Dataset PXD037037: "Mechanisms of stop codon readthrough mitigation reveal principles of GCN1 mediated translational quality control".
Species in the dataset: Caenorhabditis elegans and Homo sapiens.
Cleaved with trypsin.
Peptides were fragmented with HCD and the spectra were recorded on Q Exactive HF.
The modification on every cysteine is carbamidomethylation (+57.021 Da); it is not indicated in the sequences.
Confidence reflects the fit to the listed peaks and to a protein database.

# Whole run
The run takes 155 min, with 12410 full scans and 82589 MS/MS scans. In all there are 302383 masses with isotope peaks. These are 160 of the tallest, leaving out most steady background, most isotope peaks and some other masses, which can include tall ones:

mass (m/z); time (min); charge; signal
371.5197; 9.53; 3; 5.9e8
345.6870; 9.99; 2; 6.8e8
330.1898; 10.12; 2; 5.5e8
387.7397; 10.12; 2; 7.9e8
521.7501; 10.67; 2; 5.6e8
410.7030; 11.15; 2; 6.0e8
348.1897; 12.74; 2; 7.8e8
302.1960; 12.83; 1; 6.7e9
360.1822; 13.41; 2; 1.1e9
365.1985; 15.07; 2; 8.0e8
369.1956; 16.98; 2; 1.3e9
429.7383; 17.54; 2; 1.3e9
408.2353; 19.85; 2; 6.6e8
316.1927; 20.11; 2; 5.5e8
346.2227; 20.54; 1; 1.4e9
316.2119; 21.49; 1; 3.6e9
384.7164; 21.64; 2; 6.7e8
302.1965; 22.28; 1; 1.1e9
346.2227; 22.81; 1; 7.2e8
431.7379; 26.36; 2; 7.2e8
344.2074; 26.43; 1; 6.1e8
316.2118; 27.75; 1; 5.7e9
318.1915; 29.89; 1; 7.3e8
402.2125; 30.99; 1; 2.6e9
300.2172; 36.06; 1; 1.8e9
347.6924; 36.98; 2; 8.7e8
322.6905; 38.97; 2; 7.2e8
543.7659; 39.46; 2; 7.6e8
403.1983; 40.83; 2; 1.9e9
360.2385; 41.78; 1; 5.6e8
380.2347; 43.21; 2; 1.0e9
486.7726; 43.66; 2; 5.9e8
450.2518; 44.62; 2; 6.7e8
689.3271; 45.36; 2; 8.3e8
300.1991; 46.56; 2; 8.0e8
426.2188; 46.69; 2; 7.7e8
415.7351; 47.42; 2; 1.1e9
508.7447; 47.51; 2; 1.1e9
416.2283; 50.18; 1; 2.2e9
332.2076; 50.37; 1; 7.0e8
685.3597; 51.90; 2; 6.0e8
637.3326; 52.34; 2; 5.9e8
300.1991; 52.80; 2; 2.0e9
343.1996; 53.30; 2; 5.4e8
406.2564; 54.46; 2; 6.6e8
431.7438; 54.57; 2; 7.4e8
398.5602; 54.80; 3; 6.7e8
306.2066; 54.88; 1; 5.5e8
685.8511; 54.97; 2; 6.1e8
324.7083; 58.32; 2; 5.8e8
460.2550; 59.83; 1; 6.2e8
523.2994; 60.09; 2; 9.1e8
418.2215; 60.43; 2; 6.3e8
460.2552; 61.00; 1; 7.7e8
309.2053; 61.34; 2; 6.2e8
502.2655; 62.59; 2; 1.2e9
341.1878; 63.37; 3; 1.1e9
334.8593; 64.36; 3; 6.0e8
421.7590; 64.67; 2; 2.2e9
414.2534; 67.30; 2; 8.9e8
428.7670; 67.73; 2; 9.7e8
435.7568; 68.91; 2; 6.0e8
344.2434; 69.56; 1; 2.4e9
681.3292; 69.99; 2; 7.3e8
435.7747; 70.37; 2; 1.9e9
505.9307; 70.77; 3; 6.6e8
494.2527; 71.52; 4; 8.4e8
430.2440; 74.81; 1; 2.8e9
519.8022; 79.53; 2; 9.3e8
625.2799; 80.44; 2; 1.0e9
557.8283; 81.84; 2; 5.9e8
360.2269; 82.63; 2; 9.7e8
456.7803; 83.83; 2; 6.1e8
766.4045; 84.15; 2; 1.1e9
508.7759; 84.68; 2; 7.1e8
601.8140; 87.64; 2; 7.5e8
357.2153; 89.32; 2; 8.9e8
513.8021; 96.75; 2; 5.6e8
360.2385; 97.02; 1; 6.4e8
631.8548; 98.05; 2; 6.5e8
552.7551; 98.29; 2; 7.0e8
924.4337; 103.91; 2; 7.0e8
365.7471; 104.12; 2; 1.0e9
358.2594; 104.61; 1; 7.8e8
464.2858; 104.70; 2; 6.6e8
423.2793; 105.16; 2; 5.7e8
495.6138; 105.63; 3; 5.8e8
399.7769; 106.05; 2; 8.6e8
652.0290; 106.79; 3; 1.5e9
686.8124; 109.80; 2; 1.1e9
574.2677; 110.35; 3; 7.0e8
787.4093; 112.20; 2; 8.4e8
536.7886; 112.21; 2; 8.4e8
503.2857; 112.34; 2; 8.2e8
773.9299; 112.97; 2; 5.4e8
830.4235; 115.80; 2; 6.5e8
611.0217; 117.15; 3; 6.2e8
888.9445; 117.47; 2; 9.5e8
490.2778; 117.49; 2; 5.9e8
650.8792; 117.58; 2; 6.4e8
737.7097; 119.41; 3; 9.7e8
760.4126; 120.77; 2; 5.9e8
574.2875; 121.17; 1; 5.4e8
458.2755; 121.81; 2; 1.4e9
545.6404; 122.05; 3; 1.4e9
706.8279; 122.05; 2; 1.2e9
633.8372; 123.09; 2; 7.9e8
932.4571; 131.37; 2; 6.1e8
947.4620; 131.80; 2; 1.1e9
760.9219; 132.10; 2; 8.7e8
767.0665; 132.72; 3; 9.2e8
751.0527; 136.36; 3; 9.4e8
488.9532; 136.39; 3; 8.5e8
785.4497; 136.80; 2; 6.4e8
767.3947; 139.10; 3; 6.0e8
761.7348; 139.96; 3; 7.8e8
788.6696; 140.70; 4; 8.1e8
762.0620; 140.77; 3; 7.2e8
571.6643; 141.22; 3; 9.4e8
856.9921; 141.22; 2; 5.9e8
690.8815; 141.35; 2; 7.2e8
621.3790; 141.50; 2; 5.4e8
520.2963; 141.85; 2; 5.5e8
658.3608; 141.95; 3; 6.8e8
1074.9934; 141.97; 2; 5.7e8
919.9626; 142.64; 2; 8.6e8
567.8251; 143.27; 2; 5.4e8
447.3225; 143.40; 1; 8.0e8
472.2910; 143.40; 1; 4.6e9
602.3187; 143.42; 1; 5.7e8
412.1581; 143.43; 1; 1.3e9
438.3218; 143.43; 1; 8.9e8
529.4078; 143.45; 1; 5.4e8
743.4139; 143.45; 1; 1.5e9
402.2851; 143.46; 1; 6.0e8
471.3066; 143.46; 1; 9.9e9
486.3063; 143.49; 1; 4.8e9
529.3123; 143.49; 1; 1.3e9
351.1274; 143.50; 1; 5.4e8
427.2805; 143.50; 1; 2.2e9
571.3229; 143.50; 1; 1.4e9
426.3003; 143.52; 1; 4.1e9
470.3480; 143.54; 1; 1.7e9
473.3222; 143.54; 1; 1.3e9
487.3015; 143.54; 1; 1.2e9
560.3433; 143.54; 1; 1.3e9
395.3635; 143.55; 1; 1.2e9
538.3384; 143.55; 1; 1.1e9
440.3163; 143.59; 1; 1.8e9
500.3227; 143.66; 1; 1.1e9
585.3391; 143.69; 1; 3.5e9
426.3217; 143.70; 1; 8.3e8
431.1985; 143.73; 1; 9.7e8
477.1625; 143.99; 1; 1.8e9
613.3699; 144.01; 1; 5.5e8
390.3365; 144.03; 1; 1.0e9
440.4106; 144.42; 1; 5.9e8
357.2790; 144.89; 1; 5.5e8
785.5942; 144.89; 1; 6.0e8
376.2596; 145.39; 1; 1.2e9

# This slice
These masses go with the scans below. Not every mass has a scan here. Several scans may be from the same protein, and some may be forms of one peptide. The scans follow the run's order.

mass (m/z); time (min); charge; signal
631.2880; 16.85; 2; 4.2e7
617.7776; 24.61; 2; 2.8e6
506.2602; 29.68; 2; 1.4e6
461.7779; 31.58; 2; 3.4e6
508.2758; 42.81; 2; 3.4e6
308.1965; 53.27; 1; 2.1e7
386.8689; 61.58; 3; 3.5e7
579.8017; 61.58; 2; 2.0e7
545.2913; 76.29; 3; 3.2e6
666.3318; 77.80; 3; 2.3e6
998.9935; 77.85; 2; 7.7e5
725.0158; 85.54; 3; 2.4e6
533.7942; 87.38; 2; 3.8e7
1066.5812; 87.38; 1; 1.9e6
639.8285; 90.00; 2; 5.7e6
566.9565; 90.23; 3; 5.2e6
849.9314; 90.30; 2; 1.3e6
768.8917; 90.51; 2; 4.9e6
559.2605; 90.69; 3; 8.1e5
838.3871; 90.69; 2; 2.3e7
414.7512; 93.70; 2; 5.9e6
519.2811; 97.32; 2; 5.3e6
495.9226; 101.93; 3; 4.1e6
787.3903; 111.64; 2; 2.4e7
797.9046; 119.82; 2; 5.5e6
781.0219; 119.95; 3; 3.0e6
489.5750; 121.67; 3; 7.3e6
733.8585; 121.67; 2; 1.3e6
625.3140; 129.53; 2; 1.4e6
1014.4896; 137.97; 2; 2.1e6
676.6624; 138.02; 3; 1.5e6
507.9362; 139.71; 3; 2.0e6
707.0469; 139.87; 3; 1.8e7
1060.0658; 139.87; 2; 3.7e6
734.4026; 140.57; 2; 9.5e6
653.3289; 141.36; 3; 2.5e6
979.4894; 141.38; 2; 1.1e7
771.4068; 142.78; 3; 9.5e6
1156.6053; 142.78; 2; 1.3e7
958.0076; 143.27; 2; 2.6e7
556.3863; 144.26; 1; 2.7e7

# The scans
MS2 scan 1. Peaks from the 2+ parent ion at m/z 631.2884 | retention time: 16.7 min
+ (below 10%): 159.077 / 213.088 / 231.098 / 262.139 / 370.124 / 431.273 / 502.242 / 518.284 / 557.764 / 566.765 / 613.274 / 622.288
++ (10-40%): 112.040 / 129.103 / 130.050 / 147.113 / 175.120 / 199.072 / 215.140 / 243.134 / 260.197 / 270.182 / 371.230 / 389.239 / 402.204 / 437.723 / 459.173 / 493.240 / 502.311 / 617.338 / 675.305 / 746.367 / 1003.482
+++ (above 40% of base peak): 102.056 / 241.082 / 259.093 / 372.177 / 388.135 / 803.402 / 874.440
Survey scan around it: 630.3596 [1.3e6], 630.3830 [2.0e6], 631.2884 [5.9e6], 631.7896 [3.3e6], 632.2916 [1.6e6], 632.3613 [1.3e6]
Assigned peaks: 147.113 -> y1 +K, 431.273 -> y3 +QR, 502.311 -> y4 +A, 617.338 -> y5 +D, 803.402 -> y7 +GE, 402.204 -> y7(2+), 874.440 -> y8 +A, 437.723 -> y8(2+), 1003.482 -> y9 +E, 502.242 -> y9(2+), 566.765 -> y10(2+) +E, 130.050 -> b1 +(+42.01)-S, 259.093 -> b2 +E, 388.135 -> b3 +E, 459.173 -> b4 +A, 129.103 -> y1-H2O, 493.240 -> y9-H2O(2+), 557.764 -> y10-H2O(2+), 241.082 -> b2-H2O, 370.124 -> b3-H2O, 102.056 -> a1, 231.098 -> a2, 622.288 -> precursor-H2O(2+)
Interpretation: (+42.01)-SEEAGEDAQRK (prob. 0.99)
From: Troponin I 2 (unc-27, Q9GYF1)

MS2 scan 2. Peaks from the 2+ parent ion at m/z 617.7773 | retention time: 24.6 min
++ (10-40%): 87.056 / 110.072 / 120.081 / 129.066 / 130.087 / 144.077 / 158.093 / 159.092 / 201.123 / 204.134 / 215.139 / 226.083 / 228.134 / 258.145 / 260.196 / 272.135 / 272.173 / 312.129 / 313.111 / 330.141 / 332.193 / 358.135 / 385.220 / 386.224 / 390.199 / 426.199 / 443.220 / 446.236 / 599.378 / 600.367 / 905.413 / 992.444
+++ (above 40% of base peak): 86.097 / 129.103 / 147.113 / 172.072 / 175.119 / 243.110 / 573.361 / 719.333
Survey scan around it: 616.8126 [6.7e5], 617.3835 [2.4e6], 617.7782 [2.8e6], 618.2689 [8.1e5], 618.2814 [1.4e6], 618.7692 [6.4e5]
Assigned peaks: 147.113 -> y1 +K, 332.193 -> y3 +GQ, 446.236 -> y4 +N, 719.333 -> y7 +GTD, 905.413 -> y8 +W, 992.444 -> y9 +S, 172.072 -> b2 +NG, 243.110 -> b3 +A, 330.141 -> b4 +S, 129.103 -> y1-H2O, 130.087 -> y1-NH3, 258.145 -> y2-NH3, 226.083 -> b3-NH3, 312.129 -> b4-H2O, 313.111 -> b4-NH3, 87.056 -> a1, 144.077 -> a2, 129.066 -> internal GA, 159.092 -> imm W
Interpretation: NGASWGTDNGQK (prob. 0.99)
From: VWFA domain-containing protein (kola-4, Q9XUT9)

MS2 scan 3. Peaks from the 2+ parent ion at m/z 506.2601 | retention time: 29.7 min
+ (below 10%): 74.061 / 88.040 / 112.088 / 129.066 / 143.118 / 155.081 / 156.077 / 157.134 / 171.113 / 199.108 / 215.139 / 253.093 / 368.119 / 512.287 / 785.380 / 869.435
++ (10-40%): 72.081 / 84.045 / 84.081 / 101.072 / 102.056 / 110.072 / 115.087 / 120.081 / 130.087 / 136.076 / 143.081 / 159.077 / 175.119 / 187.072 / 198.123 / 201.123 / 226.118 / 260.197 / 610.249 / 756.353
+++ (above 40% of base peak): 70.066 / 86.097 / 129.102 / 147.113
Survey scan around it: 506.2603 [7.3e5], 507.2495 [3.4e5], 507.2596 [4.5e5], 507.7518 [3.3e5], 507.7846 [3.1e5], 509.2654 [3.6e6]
Assigned peaks: 147.113 -> y1 +K, 260.197 -> y2 +L, 512.287 -> y4 +HD, 756.353 -> y6 +ED, 869.435 -> y7 +L, 143.081 -> b2 +AA, 129.102 -> y1-H2O, 130.087 -> y1-NH3, 115.087 -> a2, 368.119 -> internal DHD, 84.045 -> imm E-H2O, 84.081 -> imm K-NH3, 86.097 -> imm L/I, 88.040 -> imm D, 102.056 -> imm E, 110.072 -> imm H
Interpretation: AALEDHDLK (prob. 0.99)
From: Protein kinase domain-containing protein (gck-4, A0A4V0IKG6)

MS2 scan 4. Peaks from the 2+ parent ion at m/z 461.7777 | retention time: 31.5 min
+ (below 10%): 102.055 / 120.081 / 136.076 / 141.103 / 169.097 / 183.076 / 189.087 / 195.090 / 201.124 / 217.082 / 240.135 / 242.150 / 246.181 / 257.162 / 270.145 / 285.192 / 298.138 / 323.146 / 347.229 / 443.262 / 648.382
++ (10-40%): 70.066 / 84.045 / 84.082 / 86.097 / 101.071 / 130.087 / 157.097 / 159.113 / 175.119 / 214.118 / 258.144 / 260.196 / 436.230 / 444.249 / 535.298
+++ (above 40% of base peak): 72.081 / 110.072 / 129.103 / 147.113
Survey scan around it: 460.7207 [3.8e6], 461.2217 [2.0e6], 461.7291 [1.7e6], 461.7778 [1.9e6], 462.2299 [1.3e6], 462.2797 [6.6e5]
Assigned peaks: 147.113 -> y1 +K, 195.090 -> b2 +HG, 323.146 -> b4 +GA, 436.230 -> b5 +L, 535.298 -> b6 +V, 648.382 -> b7 +L, 129.103 -> y1-H2O, 130.087 -> y1-NH3, 257.162 -> y2-H2O, 258.144 -> y2-NH3, 242.150 -> internal LQ, 72.081 -> imm V, 84.045 -> imm Q-NH3, 84.082 -> imm K-NH3, 86.097 -> imm L/I, 101.071 -> imm Q, 110.072 -> imm H
Interpretation: HGGALVLQK (prob. 0.99)
From: glucuronosyltransferase (ugt-31, Q86S61)

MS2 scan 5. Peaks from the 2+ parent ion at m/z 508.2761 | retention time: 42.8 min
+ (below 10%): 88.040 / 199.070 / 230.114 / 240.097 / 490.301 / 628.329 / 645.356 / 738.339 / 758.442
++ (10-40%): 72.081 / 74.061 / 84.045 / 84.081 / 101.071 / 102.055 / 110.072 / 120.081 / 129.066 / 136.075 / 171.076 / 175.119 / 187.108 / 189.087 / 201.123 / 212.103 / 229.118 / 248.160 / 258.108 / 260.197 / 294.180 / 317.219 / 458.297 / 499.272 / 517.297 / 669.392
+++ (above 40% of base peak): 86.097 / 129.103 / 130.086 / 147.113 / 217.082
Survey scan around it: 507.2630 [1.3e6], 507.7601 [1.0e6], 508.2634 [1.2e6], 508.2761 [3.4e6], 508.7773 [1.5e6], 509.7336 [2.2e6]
Assigned peaks: 147.113 -> y1 +K, 260.197 -> y2 +I, 317.219 -> y3 +G, 517.297 -> y5 +AE, 645.356 -> y6 +Q, 758.442 -> y7 +L, 258.108 -> b2 +QE, 129.103 -> y1-H2O, 130.086 -> y1-NH3, 628.329 -> y6-NH3, 240.097 -> b2-H2O, 738.339 -> b7-H2O, 101.071 -> a1, 230.114 -> a2, 499.272 -> precursor-H2O(2+), 84.045 -> imm E-H2O, 84.081 -> imm K-NH3, 86.097 -> imm L/I, 102.055 -> imm E
Interpretation: QELQAEGIK (prob. 0.95)
From: Protein kinase domain-containing protein (gck-4, A0A4V0IKG6)

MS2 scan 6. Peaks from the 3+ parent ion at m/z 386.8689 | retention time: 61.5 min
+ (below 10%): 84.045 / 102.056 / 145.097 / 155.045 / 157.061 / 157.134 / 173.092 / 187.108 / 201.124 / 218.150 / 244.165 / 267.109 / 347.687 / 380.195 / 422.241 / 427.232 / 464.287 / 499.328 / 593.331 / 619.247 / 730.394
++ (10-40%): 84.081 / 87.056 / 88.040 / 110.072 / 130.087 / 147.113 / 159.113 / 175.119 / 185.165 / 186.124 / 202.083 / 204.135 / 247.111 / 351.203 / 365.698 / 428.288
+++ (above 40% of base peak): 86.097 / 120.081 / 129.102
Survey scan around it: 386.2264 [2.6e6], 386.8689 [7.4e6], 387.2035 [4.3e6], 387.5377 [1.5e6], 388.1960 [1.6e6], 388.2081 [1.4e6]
Assigned peaks: 147.113 -> y1 +K, 204.135 -> y2 +G, 351.203 -> y3 +F, 464.287 -> y4 +L, 593.331 -> y5 +E, 730.394 -> y6 +H, 365.698 -> y6(2+), 422.241 -> y7(2+) +I, 202.083 -> b2 +NS, 129.102 -> y1-H2O, 130.087 -> y1-NH3, 186.124 -> y2-H2O, 187.108 -> y2-NH3, 87.056 -> a1, 267.109 -> internal HE, 380.195 -> internal IHE, 84.045 -> imm E-H2O, 84.081 -> imm K-NH3, 86.097 -> imm L/I, 102.056 -> imm E, 110.072 -> imm H, 120.081 -> imm F
Interpretation: NSNIHELFGK (prob. 0.99)
From: Prion-like-(Q/N-rich)-domain-bearing protein (pqn-70, Q7JLH5)

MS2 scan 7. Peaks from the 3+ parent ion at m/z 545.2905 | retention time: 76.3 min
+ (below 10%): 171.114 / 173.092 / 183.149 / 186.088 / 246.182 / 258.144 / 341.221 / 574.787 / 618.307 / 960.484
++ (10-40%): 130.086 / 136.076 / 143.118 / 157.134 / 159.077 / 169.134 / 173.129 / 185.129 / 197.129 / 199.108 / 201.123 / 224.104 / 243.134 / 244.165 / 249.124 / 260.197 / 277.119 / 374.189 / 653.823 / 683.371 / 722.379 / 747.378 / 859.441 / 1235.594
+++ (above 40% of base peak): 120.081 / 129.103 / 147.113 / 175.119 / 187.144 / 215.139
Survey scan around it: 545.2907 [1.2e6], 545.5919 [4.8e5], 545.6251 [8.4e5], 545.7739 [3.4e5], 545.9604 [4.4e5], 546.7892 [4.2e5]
Assigned peaks: 175.119 -> y1 +R, 722.379 -> y6, 859.441 -> y7 +H, 960.484 -> y8 +T, 574.787 -> y10(2+) +ST, 1235.594 -> y11 +S, 618.307 -> y11(2+), 653.823 -> y12(2+) +A, 215.139 -> b2 +TI, 197.129 -> b2-H2O, 187.144 -> a2, 136.076 -> imm Y
Interpretation: TILASSTTHYEGVVR (prob. 0.99)
From: glucuronosyltransferase (ugt-31, Q86S61)

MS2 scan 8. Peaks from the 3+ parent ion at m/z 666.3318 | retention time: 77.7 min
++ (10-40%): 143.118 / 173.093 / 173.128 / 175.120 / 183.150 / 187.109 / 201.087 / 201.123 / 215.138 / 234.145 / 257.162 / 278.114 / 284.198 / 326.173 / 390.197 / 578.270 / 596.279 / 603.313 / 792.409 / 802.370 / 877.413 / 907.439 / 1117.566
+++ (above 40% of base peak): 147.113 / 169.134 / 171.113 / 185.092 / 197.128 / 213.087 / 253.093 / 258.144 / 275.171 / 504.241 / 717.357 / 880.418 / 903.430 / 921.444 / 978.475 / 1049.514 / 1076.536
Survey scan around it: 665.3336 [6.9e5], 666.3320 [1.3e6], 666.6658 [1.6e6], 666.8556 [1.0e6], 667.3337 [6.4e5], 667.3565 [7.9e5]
Assigned peaks: 147.113 -> y1 +K, 275.171 -> y2 +Q, 390.197 -> y3 +D, 504.241 -> y4 +N, 603.313 -> y5 +V, 717.357 -> y6 +N, 880.418 -> y7 +Y, 1076.536 -> y9 +PV, 213.087 -> b2 +DP, 326.173 -> b3 +L, 921.444 -> b10, 1117.566 -> b12 +PV, 257.162 -> y2-H2O, 258.144 -> y2-NH3, 903.430 -> b10-H2O, 185.092 -> a2, 143.118 -> internal LG-CO, 169.134 -> internal PV-CO, 171.113 -> internal LG, 173.093 -> internal AT, 197.128 -> internal PV, 278.114 -> internal YN
Interpretation: DPLGAAHSATPVYNVNDQK (prob. 0.99)
From: Protein irg-7 (irg-7, A0A131MBU3)

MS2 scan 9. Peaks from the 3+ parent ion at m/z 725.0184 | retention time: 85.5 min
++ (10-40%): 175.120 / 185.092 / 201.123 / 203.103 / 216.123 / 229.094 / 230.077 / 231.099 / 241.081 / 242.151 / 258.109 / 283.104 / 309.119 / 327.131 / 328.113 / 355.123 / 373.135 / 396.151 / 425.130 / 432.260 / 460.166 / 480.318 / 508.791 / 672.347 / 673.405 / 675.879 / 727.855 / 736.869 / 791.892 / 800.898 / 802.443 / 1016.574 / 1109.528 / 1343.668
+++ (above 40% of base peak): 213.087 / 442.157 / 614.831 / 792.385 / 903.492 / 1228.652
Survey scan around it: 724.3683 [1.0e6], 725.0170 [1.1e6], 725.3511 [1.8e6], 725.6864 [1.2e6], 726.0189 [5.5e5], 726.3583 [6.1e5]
Assigned peaks: 432.260 -> y3 +REK, 673.405 -> y5 +QL, 802.443 -> y6 +E, 903.492 -> y7 +T, 1016.574 -> y8 +I, 508.791 -> y8(2+), 1228.652 -> y10 +PD, 614.831 -> y10(2+), 1343.668 -> y11 +D, 672.347 -> y11(2+), 736.869 -> y12(2+) +E, 800.898 -> y13(2+) +Q, 231.099 -> b2 +ET, 460.166 -> b4 +ND, 727.855 -> y12-H2O(2+), 791.892 -> y13-H2O(2+), 792.385 -> y13-NH3(2+), 213.087 -> b2-H2O, 327.131 -> b3-H2O, 328.113 -> b3-NH3, 442.157 -> b4-H2O, 203.103 -> a2, 230.077 -> internal ND, 242.151 -> internal IQ, 258.109 -> internal QE, 355.123 -> internal QED-H2O, 373.135 -> internal QED
Interpretation: ETNDIQEDPDITEQLREK (prob. 0.99)
From: BZIP domain-containing protein (gei-4, H2L0F6)

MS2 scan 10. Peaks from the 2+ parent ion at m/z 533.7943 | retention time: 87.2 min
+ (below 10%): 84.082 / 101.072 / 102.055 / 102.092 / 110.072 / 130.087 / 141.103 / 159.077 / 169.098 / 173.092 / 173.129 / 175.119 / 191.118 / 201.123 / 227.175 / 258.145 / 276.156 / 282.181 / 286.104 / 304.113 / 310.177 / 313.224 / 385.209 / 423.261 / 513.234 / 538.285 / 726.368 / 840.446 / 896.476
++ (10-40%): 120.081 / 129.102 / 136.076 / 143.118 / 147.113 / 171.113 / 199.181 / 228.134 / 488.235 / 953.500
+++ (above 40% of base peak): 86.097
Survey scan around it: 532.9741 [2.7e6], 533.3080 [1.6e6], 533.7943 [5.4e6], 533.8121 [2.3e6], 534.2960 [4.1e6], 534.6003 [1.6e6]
Assigned peaks: 147.113 -> y1 +K, 310.177 -> y2 +Y, 423.261 -> y3 +L, 538.285 -> y4 +D, 726.368 -> y6 +ST, 896.476 -> y8 +GL, 953.500 -> y9 +G, 171.113 -> b2 +IG, 228.134 -> b3 +G, 129.102 -> y1-H2O, 130.087 -> y1-NH3, 143.118 -> a2, 173.129 -> internal LS-CO, 201.123 -> internal LS, 258.145 -> internal GLS, 286.104 -> internal STD-H2O, 304.113 -> internal STD, 84.082 -> imm K-NH3, 86.097 -> imm L/I, 136.076 -> imm Y
Interpretation: IGGLSTDLYK (prob. 0.99)
From: Mitochondrial prohibitin complex protein 2 (phb-2, P50093)

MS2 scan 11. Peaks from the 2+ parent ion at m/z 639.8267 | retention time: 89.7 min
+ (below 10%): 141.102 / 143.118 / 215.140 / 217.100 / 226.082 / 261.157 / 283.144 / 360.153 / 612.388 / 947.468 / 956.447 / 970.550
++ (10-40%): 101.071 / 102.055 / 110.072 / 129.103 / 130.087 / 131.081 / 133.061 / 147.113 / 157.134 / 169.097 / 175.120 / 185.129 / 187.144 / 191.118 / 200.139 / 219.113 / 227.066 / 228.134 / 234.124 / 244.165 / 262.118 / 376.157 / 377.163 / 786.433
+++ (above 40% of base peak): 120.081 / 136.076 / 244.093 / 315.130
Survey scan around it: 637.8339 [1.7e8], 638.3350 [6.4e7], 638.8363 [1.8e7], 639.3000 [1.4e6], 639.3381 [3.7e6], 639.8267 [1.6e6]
Assigned peaks: 147.113 -> y1 +K, 244.093 -> b2 +DQ, 315.130 -> b3 +A, 129.103 -> y1-H2O, 130.087 -> y1-NH3, 786.433 -> y7-CH4SO, 970.550 -> y9-CH4SO, 226.082 -> b2-H2O, 227.066 -> b2-NH3, 101.071 -> imm Q, 102.055 -> imm E
Interpretation: DQAIELLNSM(+15.99)K with an M+1 precursor (prob. 0.55)
From: VWFA domain-containing protein (kola-1, Q8IFX6), if the peptide is right

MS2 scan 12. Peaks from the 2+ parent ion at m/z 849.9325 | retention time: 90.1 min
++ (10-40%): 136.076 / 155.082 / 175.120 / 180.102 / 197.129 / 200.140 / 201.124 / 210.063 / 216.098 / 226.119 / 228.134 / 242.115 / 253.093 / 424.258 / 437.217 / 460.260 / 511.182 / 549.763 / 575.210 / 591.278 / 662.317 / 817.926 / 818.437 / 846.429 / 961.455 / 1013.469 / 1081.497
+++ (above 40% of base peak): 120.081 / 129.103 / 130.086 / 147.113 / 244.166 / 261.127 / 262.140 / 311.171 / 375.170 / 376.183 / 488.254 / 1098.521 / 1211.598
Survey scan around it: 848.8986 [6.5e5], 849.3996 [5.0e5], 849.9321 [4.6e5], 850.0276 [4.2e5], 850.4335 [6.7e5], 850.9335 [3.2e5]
Assigned peaks: 147.113 -> y1 +K, 262.140 -> y2 +D, 376.183 -> y3 +N, 591.278 -> y5 +SQ, 662.317 -> y6 +A, 846.429 -> y8 +AL, 961.455 -> y9 +D, 1098.521 -> y10 +H, 549.763 -> y10(2+), 1211.598 -> y11 +I, 261.127 -> b2 +IM(+15.99), 375.170 -> b3 +N, 488.254 -> b4 +L, 129.103 -> y1-H2O, 130.086 -> y1-NH3, 1081.497 -> y10-NH3, 197.129 -> b2-CH4SO, 311.171 -> b3-CH4SO, 424.258 -> b4-CH4SO, 460.260 -> a4, 817.926 -> precursor-CH4SO(2+), 200.140 -> internal NL-CO, 216.098 -> internal SQ, 228.134 -> internal NL, 253.093 -> internal HD, 437.217 -> internal IHDA
Interpretation: IM(+15.99)NLIHDALASQNDK (prob. 0.99)
From: Prion-like-(Q/N-rich)-domain-bearing protein (pqn-70, Q7JLH5)

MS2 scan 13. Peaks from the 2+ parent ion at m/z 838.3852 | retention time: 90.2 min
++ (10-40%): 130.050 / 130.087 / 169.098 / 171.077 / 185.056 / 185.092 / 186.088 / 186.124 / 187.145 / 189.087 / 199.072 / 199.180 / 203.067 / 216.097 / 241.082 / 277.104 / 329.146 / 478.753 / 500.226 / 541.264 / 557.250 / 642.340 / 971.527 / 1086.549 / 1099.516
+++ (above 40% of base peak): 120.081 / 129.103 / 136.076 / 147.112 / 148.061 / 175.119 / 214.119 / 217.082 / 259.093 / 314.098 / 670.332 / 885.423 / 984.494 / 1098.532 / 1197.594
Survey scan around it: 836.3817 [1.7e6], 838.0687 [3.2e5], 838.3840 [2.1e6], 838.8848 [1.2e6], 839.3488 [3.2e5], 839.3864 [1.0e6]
Assigned peaks: 148.061 -> y1 +E, 277.104 -> y2 +E, 216.097 -> b2 +TN, 500.226 -> b4 +FH, 557.250 -> b5 +G, 670.332 -> b6 +L, 885.423 -> b8 +TN, 984.494 -> b9 +V, 1098.532 -> b10 +N, 1197.594 -> b11 +V, 130.050 -> y1-H2O, 259.093 -> y2-H2O, 199.072 -> b2-NH3, 541.264 -> b10-NH3(2+), 642.340 -> a6, 185.056 -> internal DS-H2O, 186.124 -> internal NV-CO, 189.087 -> internal SE-CO, 203.067 -> internal DS, 214.119 -> internal NV, 217.082 -> internal SE, 329.146 -> internal NVD, 120.081 -> imm F
Interpretation: TNFHGLTNVNVDSEE (prob. 0.99)
From: Large ribosomal subunit protein eL31 (rpl-31, Q9U332)

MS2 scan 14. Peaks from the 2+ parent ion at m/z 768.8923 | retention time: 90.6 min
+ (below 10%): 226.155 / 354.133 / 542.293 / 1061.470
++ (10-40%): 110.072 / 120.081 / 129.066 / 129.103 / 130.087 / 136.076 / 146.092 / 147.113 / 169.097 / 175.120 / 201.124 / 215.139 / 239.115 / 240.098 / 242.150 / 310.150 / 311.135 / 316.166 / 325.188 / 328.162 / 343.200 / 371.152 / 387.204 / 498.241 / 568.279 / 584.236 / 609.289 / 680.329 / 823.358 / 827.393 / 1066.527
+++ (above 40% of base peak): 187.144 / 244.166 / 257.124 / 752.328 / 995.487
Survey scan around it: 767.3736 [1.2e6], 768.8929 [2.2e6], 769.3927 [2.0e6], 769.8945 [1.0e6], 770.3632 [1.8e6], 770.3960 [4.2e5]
Assigned peaks: 147.113 -> y1 +K, 244.166 -> y2 +P, 609.289 -> y5 +SYD, 680.329 -> y6 +A, 827.393 -> y7 +F, 995.487 -> y9 +PA, 498.241 -> y9(2+), 1066.527 -> y10 +A, 215.139 -> b2 +TI, 343.200 -> b3 +Q, 542.293 -> b5 +QA, 129.103 -> y1-H2O, 130.087 -> y1-NH3, 226.155 -> y2-H2O, 325.188 -> b3-H2O, 187.144 -> a2, 169.097 -> internal AP, 242.150 -> internal IQ, 257.124 -> internal QQ, 316.166 -> internal PAF, 328.162 -> internal QQA, 387.204 -> internal APAF, 120.081 -> imm F, 136.076 -> imm Y
Interpretation: TIQQAPAFASYDPK (prob. 0.99)
From: VWFA domain-containing protein (kola-1, Q8IFX6)

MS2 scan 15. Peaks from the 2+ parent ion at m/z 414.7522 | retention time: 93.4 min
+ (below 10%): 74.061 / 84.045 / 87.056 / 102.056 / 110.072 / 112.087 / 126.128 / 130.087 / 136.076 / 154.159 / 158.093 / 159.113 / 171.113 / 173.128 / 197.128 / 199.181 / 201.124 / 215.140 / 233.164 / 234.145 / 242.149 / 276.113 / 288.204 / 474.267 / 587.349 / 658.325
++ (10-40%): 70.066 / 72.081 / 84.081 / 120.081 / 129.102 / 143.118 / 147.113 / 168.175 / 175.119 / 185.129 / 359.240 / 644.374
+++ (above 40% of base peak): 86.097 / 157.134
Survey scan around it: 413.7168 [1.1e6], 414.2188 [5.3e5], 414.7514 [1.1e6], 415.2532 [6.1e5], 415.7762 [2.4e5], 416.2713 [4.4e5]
Assigned peaks: no assignments
Interpretation: none found

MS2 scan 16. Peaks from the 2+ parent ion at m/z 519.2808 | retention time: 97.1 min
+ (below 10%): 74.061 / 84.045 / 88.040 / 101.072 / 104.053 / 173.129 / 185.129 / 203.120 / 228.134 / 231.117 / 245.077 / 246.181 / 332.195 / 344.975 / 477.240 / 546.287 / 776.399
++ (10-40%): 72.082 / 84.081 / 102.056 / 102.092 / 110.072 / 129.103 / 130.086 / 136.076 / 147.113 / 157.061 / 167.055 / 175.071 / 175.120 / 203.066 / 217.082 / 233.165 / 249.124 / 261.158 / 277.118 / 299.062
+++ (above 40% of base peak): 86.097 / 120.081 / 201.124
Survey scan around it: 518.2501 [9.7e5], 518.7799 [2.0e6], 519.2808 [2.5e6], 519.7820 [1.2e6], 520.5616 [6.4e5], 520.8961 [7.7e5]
Assigned peaks: 147.113 -> y1 +K, 246.181 -> y2 +V, 203.066 -> b2 +SD, 129.103 -> y1-H2O, 130.086 -> y1-NH3, 175.071 -> a2, 72.082 -> imm V, 84.045 -> imm E-H2O, 84.081 -> imm K-NH3, 86.097 -> imm L/I, 88.040 -> imm D, 102.056 -> imm E, 136.076 -> imm Y
Interpretation: SDEYLALVK (prob. 0.90)
From: U4/U6 small nuclear ribonucleoprotein Prp31 (prp-31, Q9N592)

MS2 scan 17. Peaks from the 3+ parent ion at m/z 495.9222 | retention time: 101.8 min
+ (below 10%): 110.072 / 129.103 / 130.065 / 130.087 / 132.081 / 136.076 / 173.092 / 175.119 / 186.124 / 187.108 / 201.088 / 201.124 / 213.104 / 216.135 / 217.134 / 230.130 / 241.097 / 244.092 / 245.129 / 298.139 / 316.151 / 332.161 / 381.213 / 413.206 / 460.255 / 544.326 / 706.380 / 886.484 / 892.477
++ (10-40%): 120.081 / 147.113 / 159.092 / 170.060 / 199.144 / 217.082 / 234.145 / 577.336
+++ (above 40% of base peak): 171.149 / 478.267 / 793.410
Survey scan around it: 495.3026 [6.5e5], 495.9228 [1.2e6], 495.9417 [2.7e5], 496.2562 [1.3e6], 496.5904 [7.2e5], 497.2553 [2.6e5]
Assigned peaks: 147.113 -> y1 +K, 544.326 -> y4 +HFL, 886.484 -> y7 +ENV, 129.103 -> y1-H2O, 130.087 -> y1-NH3, 230.130 -> a2, 110.072 -> imm H, 120.081 -> imm F, 159.092 -> imm W
Interpretation: WAENVENVHFLK (prob. 0.90)
From: glucuronosyltransferase (ugt-31, Q86S61)

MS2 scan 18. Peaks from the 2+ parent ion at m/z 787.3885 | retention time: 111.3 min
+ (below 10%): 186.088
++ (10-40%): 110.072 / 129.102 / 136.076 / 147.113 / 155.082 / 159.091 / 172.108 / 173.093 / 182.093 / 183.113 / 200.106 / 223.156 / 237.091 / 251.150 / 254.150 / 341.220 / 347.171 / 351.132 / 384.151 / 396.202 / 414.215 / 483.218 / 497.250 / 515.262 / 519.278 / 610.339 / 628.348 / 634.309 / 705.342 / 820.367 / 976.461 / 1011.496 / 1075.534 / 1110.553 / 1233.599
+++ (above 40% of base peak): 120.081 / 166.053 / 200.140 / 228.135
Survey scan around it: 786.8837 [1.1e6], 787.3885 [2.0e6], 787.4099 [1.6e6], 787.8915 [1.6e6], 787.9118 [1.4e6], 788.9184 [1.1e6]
Assigned peaks: no assignments
Interpretation: none found

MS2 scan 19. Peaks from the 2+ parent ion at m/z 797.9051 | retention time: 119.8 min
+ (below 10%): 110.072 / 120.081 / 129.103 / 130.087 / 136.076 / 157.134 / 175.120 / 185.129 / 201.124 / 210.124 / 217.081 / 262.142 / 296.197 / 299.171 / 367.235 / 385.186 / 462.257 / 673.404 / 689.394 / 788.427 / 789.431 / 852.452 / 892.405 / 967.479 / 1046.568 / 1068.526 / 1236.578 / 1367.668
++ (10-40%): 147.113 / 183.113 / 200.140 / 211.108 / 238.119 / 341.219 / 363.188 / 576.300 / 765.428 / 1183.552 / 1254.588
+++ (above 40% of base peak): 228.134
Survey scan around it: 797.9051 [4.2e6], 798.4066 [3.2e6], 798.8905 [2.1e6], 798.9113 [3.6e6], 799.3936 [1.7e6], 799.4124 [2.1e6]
Assigned peaks: 147.113 -> y1 +K, 262.142 -> y2 +D, 363.188 -> y3 +T, 462.257 -> y4 +V, 576.300 -> y5 +N, 852.452 -> y7 +YL, 967.479 -> y8 +D, 1068.526 -> y9 +T, 1183.552 -> y10 +D, 1254.588 -> y11 +A, 1367.668 -> y12 +I, 228.134 -> b2 +LN, 341.219 -> b3 +I, 129.103 -> y1-H2O, 130.087 -> y1-NH3, 1236.578 -> y11-H2O, 210.124 -> b2-H2O, 211.108 -> b2-NH3, 200.140 -> a2, 157.134 -> internal IA-CO, 183.113 -> internal VT-H2O, 185.129 -> internal IA, 201.124 -> internal VT, 217.081 -> internal DT, 299.171 -> internal NIA, 136.076 -> imm Y
Interpretation: LNIADTDYLNVTDK (prob. 0.99)
From: Mitochondrial prohibitin complex protein 2 (phb-2, P50093)

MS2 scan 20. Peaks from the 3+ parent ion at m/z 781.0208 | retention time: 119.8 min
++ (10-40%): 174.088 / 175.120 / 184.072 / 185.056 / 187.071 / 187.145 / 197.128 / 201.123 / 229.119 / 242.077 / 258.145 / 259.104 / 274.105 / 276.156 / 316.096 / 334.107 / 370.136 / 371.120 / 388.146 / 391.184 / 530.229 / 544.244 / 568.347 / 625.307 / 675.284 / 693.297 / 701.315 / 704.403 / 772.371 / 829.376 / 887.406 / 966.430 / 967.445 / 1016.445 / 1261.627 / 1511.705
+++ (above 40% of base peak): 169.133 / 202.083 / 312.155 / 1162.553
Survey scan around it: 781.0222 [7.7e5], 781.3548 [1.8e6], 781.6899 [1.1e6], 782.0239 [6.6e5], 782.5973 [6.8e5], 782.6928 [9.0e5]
Assigned peaks: 276.156 -> y2 +EK, 391.184 -> y3 +D, 701.315 -> y5 +YF, 829.376 -> y7 +GA, 966.430 -> y8 +H, 1162.553 -> y10 +PV, 1261.627 -> y11 +V, 1511.705 -> y13 +SY, 202.083 -> b2 +NS, 259.104 -> b3 +G, 388.146 -> b4 +E, 258.145 -> y2-H2O, 184.072 -> b2-H2O, 185.056 -> b2-NH3, 242.077 -> b3-NH3, 370.136 -> b4-H2O, 371.120 -> b4-NH3, 174.088 -> a2, 169.133 -> internal PV-CO, 187.071 -> internal GE, 197.128 -> internal PV, 274.105 -> internal SGE, 312.155 -> internal PVD, 316.096 -> internal DMS-H2O, 334.107 -> internal DMS, 530.229 -> internal PVDMS, 625.307 -> internal PVHGAY
Interpretation: NSGEPVDMSYVPVHGAYFDEK (prob. 0.99)
From: glucuronosyltransferase (ugt-31, Q86S61)

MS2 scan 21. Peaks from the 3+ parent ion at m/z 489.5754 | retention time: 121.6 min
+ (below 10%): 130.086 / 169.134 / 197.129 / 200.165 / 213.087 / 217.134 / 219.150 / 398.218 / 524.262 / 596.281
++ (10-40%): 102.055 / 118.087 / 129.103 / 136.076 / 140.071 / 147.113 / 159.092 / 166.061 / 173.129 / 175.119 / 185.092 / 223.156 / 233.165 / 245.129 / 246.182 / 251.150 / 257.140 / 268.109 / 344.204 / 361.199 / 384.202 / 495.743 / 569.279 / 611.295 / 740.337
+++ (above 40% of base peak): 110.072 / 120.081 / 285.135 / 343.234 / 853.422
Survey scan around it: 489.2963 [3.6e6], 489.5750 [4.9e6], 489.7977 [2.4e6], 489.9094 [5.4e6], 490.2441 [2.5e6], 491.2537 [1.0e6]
Assigned peaks: 175.119 -> y1 +R, 361.199 -> y2 +W, 524.262 -> y3 +Y, 611.295 -> y4 +S, 740.337 -> y5 +E, 853.422 -> y6 +L, 495.743 -> y7(2+) +H, 569.279 -> y8(2+) +F, 213.087 -> b2-H2O, 596.281 -> b5-H2O, 102.055 -> a1, 223.156 -> internal HL-CO, 251.150 -> internal HL, 257.140 -> internal FH-CO, 285.135 -> internal FH, 384.202 -> internal VFH, 398.218 -> internal FHL, 110.072 -> imm H, 120.081 -> imm F, 136.076 -> imm Y, 159.092 -> imm W
Interpretation: ETVFHLESYWR (prob. 0.99)
From: Protein irg-7 (irg-7, A0A131MBU3)

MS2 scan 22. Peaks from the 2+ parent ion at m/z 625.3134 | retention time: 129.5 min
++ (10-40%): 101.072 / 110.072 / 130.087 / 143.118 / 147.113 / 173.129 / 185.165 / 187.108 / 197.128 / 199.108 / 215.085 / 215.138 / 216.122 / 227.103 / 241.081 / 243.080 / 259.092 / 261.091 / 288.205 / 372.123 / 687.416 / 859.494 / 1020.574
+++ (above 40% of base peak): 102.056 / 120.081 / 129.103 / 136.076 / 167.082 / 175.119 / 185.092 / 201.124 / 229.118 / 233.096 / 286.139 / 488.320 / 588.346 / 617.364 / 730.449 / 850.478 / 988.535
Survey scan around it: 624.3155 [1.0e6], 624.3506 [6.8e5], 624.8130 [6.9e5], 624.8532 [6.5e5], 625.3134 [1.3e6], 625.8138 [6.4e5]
Assigned peaks: 175.119 -> y1 +R, 288.205 -> y2 +L, 488.320 -> y4 +SI, 617.364 -> y5 +E, 730.449 -> y6 +L, 859.494 -> y7 +E, 988.535 -> y8 +E, 261.091 -> b2 +EM, 243.080 -> b2-H2O, 372.123 -> b3-H2O, 102.056 -> a1, 233.096 -> a2
Interpretation: EMEELESILR with an M+1 precursor (prob. 0.99)
From: BZIP domain-containing protein (gei-4, H2L0F6)

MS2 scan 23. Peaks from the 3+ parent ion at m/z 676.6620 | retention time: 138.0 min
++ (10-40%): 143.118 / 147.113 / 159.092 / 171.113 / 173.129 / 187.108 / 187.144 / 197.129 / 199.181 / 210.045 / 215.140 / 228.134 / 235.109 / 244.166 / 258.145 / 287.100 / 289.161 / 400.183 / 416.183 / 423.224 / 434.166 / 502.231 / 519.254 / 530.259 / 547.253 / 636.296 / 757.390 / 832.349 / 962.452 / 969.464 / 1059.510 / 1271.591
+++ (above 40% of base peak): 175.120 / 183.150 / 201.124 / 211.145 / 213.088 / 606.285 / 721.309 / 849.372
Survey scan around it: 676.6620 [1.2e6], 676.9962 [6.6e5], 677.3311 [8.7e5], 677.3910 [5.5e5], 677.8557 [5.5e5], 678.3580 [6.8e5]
Assigned peaks: 175.120 -> y1 +R, 289.161 -> y2 +N, 519.254 -> y4 +TE, 606.285 -> y5 +S, 721.309 -> y6 +D, 849.372 -> y7 +Q, 962.452 -> y8 +I, 1059.510 -> y9 +P, 530.259 -> y9(2+), 1271.591 -> y11 +PD, 636.296 -> y11(2+), 171.113 -> b2 +IG, 400.183 -> b4 +ND, 547.253 -> b5 +F, 757.390 -> b7 +PL, 969.464 -> b9 +PD, 502.231 -> y4-NH3, 832.349 -> y7-NH3, 416.183 -> y7-H2O(2+), 143.118 -> a2, 183.150 -> internal PL-CO, 211.145 -> internal PL, 213.088 -> internal PD, 287.100 -> internal GND, 423.224 -> internal PLPD, 434.166 -> internal GNDF
Interpretation: IGNDFPLPDPIQDSTENR (prob. 0.99)
From: Protein irg-7 (irg-7, A0A131MBU3)

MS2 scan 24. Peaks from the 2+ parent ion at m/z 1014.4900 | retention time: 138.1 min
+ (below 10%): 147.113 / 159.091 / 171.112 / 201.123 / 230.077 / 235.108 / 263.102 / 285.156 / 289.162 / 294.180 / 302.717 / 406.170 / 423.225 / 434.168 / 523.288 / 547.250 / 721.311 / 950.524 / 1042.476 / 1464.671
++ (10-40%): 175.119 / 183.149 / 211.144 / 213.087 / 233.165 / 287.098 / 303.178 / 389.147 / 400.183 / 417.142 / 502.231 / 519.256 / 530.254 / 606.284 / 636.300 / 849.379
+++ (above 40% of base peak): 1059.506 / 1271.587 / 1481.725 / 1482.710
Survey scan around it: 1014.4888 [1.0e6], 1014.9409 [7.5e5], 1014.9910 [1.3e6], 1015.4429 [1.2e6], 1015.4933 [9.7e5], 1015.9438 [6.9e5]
Same neutral mass as scan 23, in a different charge state and at about the same time. Shared peaks include that scan's y4, y5, y6, y7, y9, y9(2+), y11 and y11(2+).
Assigned peaks: 175.119 -> y1 +R, 289.162 -> y2 +N, 519.256 -> y4 +TE, 606.284 -> y5 +S, 721.311 -> y6 +D, 849.379 -> y7 +Q, 1059.506 -> y9 +PI, 530.254 -> y9(2+), 1271.587 -> y11 +PD, 636.300 -> y11(2+), 1481.725 -> y13 +PL, 171.112 -> b2 +IG, 285.156 -> b3 +N, 400.183 -> b4 +D, 547.250 -> b5 +F, 502.231 -> y4-NH3, 1042.476 -> y9-NH3, 183.149 -> internal PL-CO, 211.144 -> internal PL, 213.087 -> internal PD, 230.077 -> internal ND, 235.108 -> internal DF-CO, 263.102 -> internal DF, 287.098 -> internal GND, 423.225 -> internal PLPD, 434.168 -> internal GNDF
Interpretation: IGNDFPLPDPIQDSTENR (prob. 0.99)
From: Protein irg-7 (irg-7, A0A131MBU3)

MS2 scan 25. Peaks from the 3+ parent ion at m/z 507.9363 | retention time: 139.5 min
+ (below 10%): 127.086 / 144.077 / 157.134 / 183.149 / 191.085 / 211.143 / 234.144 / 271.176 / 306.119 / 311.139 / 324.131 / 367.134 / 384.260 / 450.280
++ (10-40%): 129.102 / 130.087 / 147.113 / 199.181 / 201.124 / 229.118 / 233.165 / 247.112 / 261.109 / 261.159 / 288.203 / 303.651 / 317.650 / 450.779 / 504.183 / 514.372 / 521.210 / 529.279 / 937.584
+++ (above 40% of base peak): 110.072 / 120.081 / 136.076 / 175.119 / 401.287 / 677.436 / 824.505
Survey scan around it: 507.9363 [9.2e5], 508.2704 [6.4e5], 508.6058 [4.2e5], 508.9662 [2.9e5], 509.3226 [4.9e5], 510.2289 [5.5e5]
Assigned peaks: 175.119 -> y1 +R, 288.203 -> y2 +I, 401.287 -> y3 +L, 514.372 -> y4 +I, 677.436 -> y5 +Y, 824.505 -> y6 +F, 937.584 -> y7 +L, 271.176 -> y2-NH3, 384.260 -> y3-NH3, 521.210 -> b5-CH4SO, 191.085 -> a2, 233.165 -> internal LF-CO, 261.159 -> internal LF, 311.139 -> internal FY, 367.134 -> internal DNH, 110.072 -> imm H, 120.081 -> imm F, 136.076 -> imm Y
Interpretation: M(+15.99)ADNHLFYILIR (prob. 0.99)
From: CaDmium Responsive (cdr-4, G5EDZ7)

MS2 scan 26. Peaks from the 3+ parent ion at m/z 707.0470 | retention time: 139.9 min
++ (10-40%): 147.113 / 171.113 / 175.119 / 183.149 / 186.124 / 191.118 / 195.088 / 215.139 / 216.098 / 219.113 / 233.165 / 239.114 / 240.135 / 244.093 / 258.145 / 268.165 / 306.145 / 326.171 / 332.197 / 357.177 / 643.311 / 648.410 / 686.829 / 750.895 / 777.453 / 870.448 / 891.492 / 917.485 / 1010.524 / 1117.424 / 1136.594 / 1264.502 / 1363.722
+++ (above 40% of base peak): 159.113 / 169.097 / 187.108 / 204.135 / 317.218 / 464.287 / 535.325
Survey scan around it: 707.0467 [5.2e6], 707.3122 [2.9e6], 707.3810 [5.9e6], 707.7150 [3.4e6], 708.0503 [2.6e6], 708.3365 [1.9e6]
Assigned peaks: 147.113 -> y1 +K, 204.135 -> y2 +G, 317.218 -> y3 +I, 159.113 -> y3(2+), 464.287 -> y4 +F, 535.325 -> y5 +A, 268.165 -> y5(2+), 648.410 -> y6 +L, 777.453 -> y7 +E, 891.492 -> y8 +N, 1136.594 -> y11 +GST, 1363.722 -> y14 +GGL, 750.895 -> y15(2+) +H, 1010.524 -> y20(2+), 187.108 -> b2 +VS, 258.145 -> b3 +A, 870.448 -> b9, 186.124 -> y2-H2O, 169.097 -> b2-H2O, 240.135 -> b3-H2O, 171.113 -> internal GL, 191.118 -> internal AF-CO, 195.088 -> internal HG, 215.139 -> internal LT, 216.098 -> internal TN, 219.113 -> internal AF, 239.114 -> internal TH, 244.093 -> internal NE, 306.145 -> internal SAF, 332.197 -> internal AFL, 357.177 -> internal NEL
Interpretation: VSAFLTHGGLGSTNELAFIGK (prob. 0.99)
From: glucuronosyltransferase (ugt-31, Q86S61)

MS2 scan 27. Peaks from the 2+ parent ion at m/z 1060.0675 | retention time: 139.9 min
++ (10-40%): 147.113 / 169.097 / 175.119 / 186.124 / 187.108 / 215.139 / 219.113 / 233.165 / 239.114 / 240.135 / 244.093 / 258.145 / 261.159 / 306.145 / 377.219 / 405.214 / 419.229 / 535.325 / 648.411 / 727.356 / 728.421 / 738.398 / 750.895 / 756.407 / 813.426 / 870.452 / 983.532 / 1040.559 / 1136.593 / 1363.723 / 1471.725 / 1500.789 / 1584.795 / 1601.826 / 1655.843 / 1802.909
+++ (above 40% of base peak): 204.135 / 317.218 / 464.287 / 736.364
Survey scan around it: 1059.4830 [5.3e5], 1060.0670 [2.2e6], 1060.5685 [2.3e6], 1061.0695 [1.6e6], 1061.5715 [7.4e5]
The same neutral mass as scan 26, at another charge and at about the same time. The peaks in common include scan 26's y2, y3, y4, y5, y6, y11, y14 and y15(2+).
Assigned peaks: 147.113 -> y1 +K, 204.135 -> y2 +G, 317.218 -> y3 +I, 464.287 -> y4 +F, 535.325 -> y5 +A, 648.411 -> y6 +L, 1136.593 -> y11, 1363.723 -> y14 +GGL, 1500.789 -> y15 +H, 750.895 -> y15(2+), 1601.826 -> y16 +T, 187.108 -> b2 +VS, 258.145 -> b3 +A, 405.214 -> b4 +F, 756.407 -> b7 +LTH, 813.426 -> b8 +G, 870.452 -> b9 +G, 983.532 -> b10 +L, 1040.559 -> b11 +G, 1471.725 -> b15, 736.364 -> b15(2+), 1584.795 -> b16 +L, 1655.843 -> b17 +A, 1802.909 -> b18 +F, 186.124 -> y2-H2O, 169.097 -> b2-H2O, 240.135 -> b3-H2O, 738.398 -> b7-H2O, 727.356 -> b15-H2O(2+), 377.219 -> a4, 215.139 -> internal LT, 219.113 -> internal AF, 233.165 -> internal FL-CO, 239.114 -> internal TH, 244.093 -> internal NE, 261.159 -> internal FL, 306.145 -> internal SAF, 419.229 -> internal SAFL
Interpretation: VSAFLTHGGLGSTNELAFIGK (prob. 0.99)
From: glucuronosyltransferase (ugt-31, Q86S61)

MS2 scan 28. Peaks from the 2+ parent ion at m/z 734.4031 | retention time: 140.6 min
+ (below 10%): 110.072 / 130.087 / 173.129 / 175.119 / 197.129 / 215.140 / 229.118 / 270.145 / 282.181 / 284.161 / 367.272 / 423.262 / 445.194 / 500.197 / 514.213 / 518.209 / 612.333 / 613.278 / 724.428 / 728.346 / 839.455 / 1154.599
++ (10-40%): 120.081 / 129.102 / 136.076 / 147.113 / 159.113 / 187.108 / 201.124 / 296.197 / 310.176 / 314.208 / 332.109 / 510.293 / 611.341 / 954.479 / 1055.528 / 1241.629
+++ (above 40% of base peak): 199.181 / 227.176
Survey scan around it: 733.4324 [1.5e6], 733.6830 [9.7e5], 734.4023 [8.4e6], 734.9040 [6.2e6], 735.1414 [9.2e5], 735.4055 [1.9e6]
Assigned peaks: 147.113 -> y1 +K, 310.176 -> y2 +Y, 423.262 -> y3 +L, 510.293 -> y4 +S, 611.341 -> y5 +T, 724.428 -> y6 +I, 839.455 -> y7 +D, 954.479 -> y8 +D, 1055.528 -> y9 +T, 1154.599 -> y10 +V, 1241.629 -> y11 +S, 227.176 -> b2 +LL, 314.208 -> b3 +S, 129.102 -> y1-H2O, 130.087 -> y1-NH3, 296.197 -> b3-H2O, 199.181 -> a2, 159.113 -> internal SV-CO, 173.129 -> internal LS-CO, 187.108 -> internal SV, 197.129 -> internal IT-H2O, 201.124 -> internal LS, 215.140 -> internal IT, 229.118 -> internal DI, 332.109 -> internal TDD, 445.194 -> internal TDDI, 136.076 -> imm Y
Interpretation: LLSVTDDITSLYK (prob. 0.99)
From: VWFA domain-containing protein (kola-4, Q9XUT9)

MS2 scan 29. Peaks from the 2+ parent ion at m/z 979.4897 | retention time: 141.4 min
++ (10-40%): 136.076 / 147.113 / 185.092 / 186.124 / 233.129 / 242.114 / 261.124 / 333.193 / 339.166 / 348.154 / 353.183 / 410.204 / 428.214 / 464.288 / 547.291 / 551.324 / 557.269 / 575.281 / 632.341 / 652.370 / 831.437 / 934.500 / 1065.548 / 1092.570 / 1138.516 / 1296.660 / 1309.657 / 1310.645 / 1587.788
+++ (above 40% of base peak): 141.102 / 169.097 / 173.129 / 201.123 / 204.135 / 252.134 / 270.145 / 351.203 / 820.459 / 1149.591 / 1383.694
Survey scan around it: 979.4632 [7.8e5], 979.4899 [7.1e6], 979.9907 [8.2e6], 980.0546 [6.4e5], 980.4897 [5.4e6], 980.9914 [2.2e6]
Assigned peaks: 147.113 -> y1 +K, 204.135 -> y2 +G, 351.203 -> y3 +F, 464.288 -> y4 +I, 551.324 -> y5 +S, 652.370 -> y6 +T, 820.459 -> y8 +PA, 934.500 -> y9 +N, 1092.570 -> y11 +GT, 1149.591 -> y12 +G, 1296.660 -> y13 +F, 1383.694 -> y14 +S, 1587.788 -> y16 +GF, 169.097 -> b2 +PA, 270.145 -> b3 +T, 428.214 -> b5 +TG, 575.281 -> b6 +F, 1138.516 -> b12, 186.124 -> y2-H2O, 333.193 -> y3-H2O, 252.134 -> b3-H2O, 353.183 -> b4-H2O, 410.204 -> b5-H2O, 557.269 -> b6-H2O, 141.102 -> a2, 547.291 -> a6, 173.129 -> internal SI-CO, 201.123 -> internal SI
Interpretation: PATTGFSFGGTNPATSIFGK (prob. 0.90)

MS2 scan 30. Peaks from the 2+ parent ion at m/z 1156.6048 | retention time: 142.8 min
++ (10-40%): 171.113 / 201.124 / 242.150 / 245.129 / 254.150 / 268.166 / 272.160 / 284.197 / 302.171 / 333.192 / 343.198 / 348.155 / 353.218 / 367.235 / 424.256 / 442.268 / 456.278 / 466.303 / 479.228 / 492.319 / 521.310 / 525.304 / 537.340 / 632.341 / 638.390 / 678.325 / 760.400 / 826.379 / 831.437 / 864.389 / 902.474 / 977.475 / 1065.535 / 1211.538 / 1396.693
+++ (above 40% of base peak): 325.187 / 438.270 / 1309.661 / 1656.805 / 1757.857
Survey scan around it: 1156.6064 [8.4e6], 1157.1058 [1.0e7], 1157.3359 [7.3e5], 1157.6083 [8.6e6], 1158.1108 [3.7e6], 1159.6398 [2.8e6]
Assigned peaks: 333.192 -> y2 +WK, 632.341 -> y5 +GEI, 760.400 -> y6 +Q, 831.437 -> y7 +A, 902.474 -> y8 +A, 1065.535 -> y9 +Y, 1309.661 -> y11 +PF, 1396.693 -> y12 +S, 1656.805 -> y14 +PY, 1757.857 -> y15 +T, 171.113 -> b2 +LG, 284.197 -> b3 +L, 456.278 -> b5 +AT, 438.270 -> b5-H2O, 537.340 -> b6-H2O, 638.390 -> b7-H2O, 201.124 -> internal TV, 242.150 -> internal GLA, 245.129 -> internal PF, 254.150 -> internal ATV-H2O, 272.160 -> internal ATV, 302.171 -> internal TVT, 343.198 -> internal GLAT, 348.155 -> internal PYS, 479.228 -> internal PFYA, 678.325 -> internal PFYAAQ
Interpretation: LGLATVTPYSPFYAAQGEIWK (prob. 0.99)
From: VWFA domain-containing protein (kola-4, Q9XUT9)

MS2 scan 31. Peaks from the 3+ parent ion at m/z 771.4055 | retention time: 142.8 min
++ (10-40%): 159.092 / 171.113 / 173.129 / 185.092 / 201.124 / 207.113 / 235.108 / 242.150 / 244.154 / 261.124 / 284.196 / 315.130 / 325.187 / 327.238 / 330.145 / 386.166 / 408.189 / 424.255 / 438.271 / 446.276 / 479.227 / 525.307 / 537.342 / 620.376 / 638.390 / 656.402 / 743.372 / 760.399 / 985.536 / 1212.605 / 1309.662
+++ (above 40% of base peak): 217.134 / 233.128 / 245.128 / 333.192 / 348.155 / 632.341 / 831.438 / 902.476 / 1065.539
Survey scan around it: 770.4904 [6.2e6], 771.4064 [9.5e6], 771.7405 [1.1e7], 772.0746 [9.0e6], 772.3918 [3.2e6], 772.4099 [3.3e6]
The same neutral mass as scan 30, at another charge and at about the same time. Shared peaks include that scan's b3, y2, y5, y6, y7, y8, y9 and y11.
Assigned peaks: 333.192 -> y2 +WK, 446.276 -> y3 +I, 632.341 -> y5 +GE, 760.399 -> y6 +Q, 831.438 -> y7 +A, 902.476 -> y8 +A, 1065.539 -> y9 +Y, 1212.605 -> y10 +F, 1309.662 -> y11 +P, 171.113 -> b2 +LG, 284.196 -> b3 +L, 656.402 -> b7, 743.372 -> y6-NH3, 438.271 -> b5-H2O, 537.342 -> b6-H2O, 638.390 -> b7-H2O, 985.536 -> b10-H2O, 173.129 -> internal TV-CO, 185.092 -> internal SP, 201.124 -> internal TV, 207.113 -> internal YA-CO, 217.134 -> internal PF-CO, 233.128 -> internal PY-CO, 235.108 -> internal YA, 242.150 -> internal GLA, 245.128 -> internal PF, 261.124 -> internal PY, 315.130 -> internal QGE, 330.145 -> internal PYS-H2O, 348.155 -> internal PYS, 386.166 -> internal AQGE, 479.227 -> internal PFYA, 159.092 -> imm W
Interpretation: LGLATVTPYSPFYAAQGEIWK (prob. 0.99)
From: VWFA domain-containing protein (kola-4, Q9XUT9)

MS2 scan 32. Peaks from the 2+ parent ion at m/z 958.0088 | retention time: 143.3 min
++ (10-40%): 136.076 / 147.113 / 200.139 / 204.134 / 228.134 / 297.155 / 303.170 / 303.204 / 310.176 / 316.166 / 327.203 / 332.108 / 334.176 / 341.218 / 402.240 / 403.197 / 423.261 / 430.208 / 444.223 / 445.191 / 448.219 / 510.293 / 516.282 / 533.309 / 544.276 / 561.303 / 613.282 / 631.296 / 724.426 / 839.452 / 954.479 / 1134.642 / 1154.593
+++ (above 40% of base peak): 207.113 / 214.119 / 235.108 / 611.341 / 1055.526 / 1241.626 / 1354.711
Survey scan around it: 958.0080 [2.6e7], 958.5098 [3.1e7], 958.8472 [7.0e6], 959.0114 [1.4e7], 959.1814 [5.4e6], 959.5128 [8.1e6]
Against scan 28, this peptide measures about 447.21 Da heavier. Shared peaks include scan 28's y4, y5, y6, y7, y8, y9, y10 and y11.
Assigned peaks: 147.113 -> y1 +K, 310.176 -> y2 +Y, 423.261 -> y3 +L, 510.293 -> y4 +S, 611.341 -> y5 +T, 724.426 -> y6 +I, 839.452 -> y7 +D, 954.479 -> y8 +D, 1055.526 -> y9 +T, 1154.593 -> y10 +V, 1241.626 -> y11 +S, 1354.711 -> y12 +L, 235.108 -> b2 +SF, 334.176 -> b3 +V, 448.219 -> b4 +N, 561.303 -> b5 +L, 316.166 -> b3-H2O, 430.208 -> b4-H2O, 544.276 -> b5-NH3, 207.113 -> a2, 533.309 -> a5, 200.139 -> internal NL-CO, 214.119 -> internal VN, 228.134 -> internal NL, 327.203 -> internal VNL, 332.108 -> internal TDD, 341.218 -> internal NLL, 445.191 -> internal TDDI, 136.076 -> imm Y
Interpretation: SFVNLLSVTDDITSLYK (prob. 0.99)
From: VWFA domain-containing protein (kola-4, Q9XUT9)

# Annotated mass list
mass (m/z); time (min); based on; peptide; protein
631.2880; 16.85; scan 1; (+42.01)-SEEAGEDAQRK; unc-27
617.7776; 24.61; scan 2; NGASWGTDNGQK; kola-4
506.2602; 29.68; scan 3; AALEDHDLK; gck-4
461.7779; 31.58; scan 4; HGGALVLQK; ugt-31
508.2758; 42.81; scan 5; QELQAEGIK; gck-4
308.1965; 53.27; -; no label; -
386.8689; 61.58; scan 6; NSNIHELFGK; pqn-70
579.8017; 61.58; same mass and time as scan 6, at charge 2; NSNIHELFGK; pqn-70
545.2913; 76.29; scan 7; TILASSTTHYEGVVR; ugt-31
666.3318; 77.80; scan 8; DPLGAAHSATPVYNVNDQK; irg-7
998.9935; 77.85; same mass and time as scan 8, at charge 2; DPLGAAHSATPVYNVNDQK; irg-7
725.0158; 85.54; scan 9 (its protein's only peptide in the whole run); ETNDIQEDPDITEQLREK; gei-4 (rests on one peptide)
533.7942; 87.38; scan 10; IGGLSTDLYK; phb-2
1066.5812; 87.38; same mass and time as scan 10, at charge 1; IGGLSTDLYK; phb-2
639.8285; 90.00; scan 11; DQAIELLNSM(+15.99)K with an M+1 precursor (uncertain); kola-1, if the peptide is right
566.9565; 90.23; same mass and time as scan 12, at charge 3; IM(+15.99)NLIHDALASQNDK; pqn-70
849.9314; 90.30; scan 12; IM(+15.99)NLIHDALASQNDK; pqn-70
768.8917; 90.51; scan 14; TIQQAPAFASYDPK; kola-1
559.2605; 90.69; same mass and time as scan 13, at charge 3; TNFHGLTNVNVDSEE; rpl-31
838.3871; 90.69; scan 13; TNFHGLTNVNVDSEE; rpl-31
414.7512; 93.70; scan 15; no label; -
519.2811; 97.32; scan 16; SDEYLALVK; prp-31
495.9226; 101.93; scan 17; WAENVENVHFLK; ugt-31
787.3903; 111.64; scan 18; no label; -
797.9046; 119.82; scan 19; LNIADTDYLNVTDK; phb-2
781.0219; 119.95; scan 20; NSGEPVDMSYVPVHGAYFDEK; ugt-31
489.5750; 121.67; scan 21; ETVFHLESYWR; irg-7
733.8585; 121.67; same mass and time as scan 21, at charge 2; ETVFHLESYWR; irg-7
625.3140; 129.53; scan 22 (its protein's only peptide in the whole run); EMEELESILR with an M+1 precursor; gei-4 (rests on one peptide)
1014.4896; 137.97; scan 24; IGNDFPLPDPIQDSTENR; irg-7
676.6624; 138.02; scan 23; IGNDFPLPDPIQDSTENR; irg-7
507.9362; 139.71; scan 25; M(+15.99)ADNHLFYILIR; cdr-4
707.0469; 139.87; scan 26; VSAFLTHGGLGSTNELAFIGK; ugt-31
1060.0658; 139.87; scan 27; VSAFLTHGGLGSTNELAFIGK; ugt-31
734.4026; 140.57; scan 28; LLSVTDDITSLYK; kola-4
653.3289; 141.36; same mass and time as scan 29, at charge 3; PATTGFSFGGTNPATSIFGK; -
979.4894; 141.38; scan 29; PATTGFSFGGTNPATSIFGK; -
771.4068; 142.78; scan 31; LGLATVTPYSPFYAAQGEIWK; kola-4
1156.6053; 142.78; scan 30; LGLATVTPYSPFYAAQGEIWK; kola-4
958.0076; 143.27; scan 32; SFVNLLSVTDDITSLYK; kola-4
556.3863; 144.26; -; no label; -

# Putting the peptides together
- Scans 2, 28, 30, 31 and 32: 4 peptides of VWFA domain-containing protein (kola-4, Q9XUT9). These scans cover residues 206-222, 225-245 and 402-413 of its 507 residues.
- Scans 3 and 5: 2 peptides of Protein kinase domain-containing protein (gck-4, A0A4V0IKG6). These scans cover residues 851-859 and 1128-1136 of its 1232 residues.
- Scans 4, 7, 17, 20, 26 and 27: 5 peptides of glucuronosyltransferase (ugt-31, Q86S61). These scans cover residues 162-197, 344-355, 368-388 and 409-417 of its 521 residues.
- Scans 6 and 12: 2 peptides of Prion-like-(Q/N-rich)-domain-bearing protein (pqn-70, Q7JLH5). These scans cover residues 158-167 and 189-203 of its 243 residues.
- Scans 8, 21, 23 and 24: 3 peptides of Protein irg-7 (irg-7, A0A131MBU3). These scans cover residues 538-548, 1372-1389 and 1786-1804 of its 2217 residues.
- Scans 9 and 22: 2 peptides of BZIP domain-containing protein (gei-4, H2L0F6). These scans cover residues 188-215 of its 568 residues.
- Scans 10 and 19: 2 peptides of Mitochondrial prohibitin complex protein 2 (phb-2, P50093). These scans cover residues 55-64 and 279-292 of its 294 residues.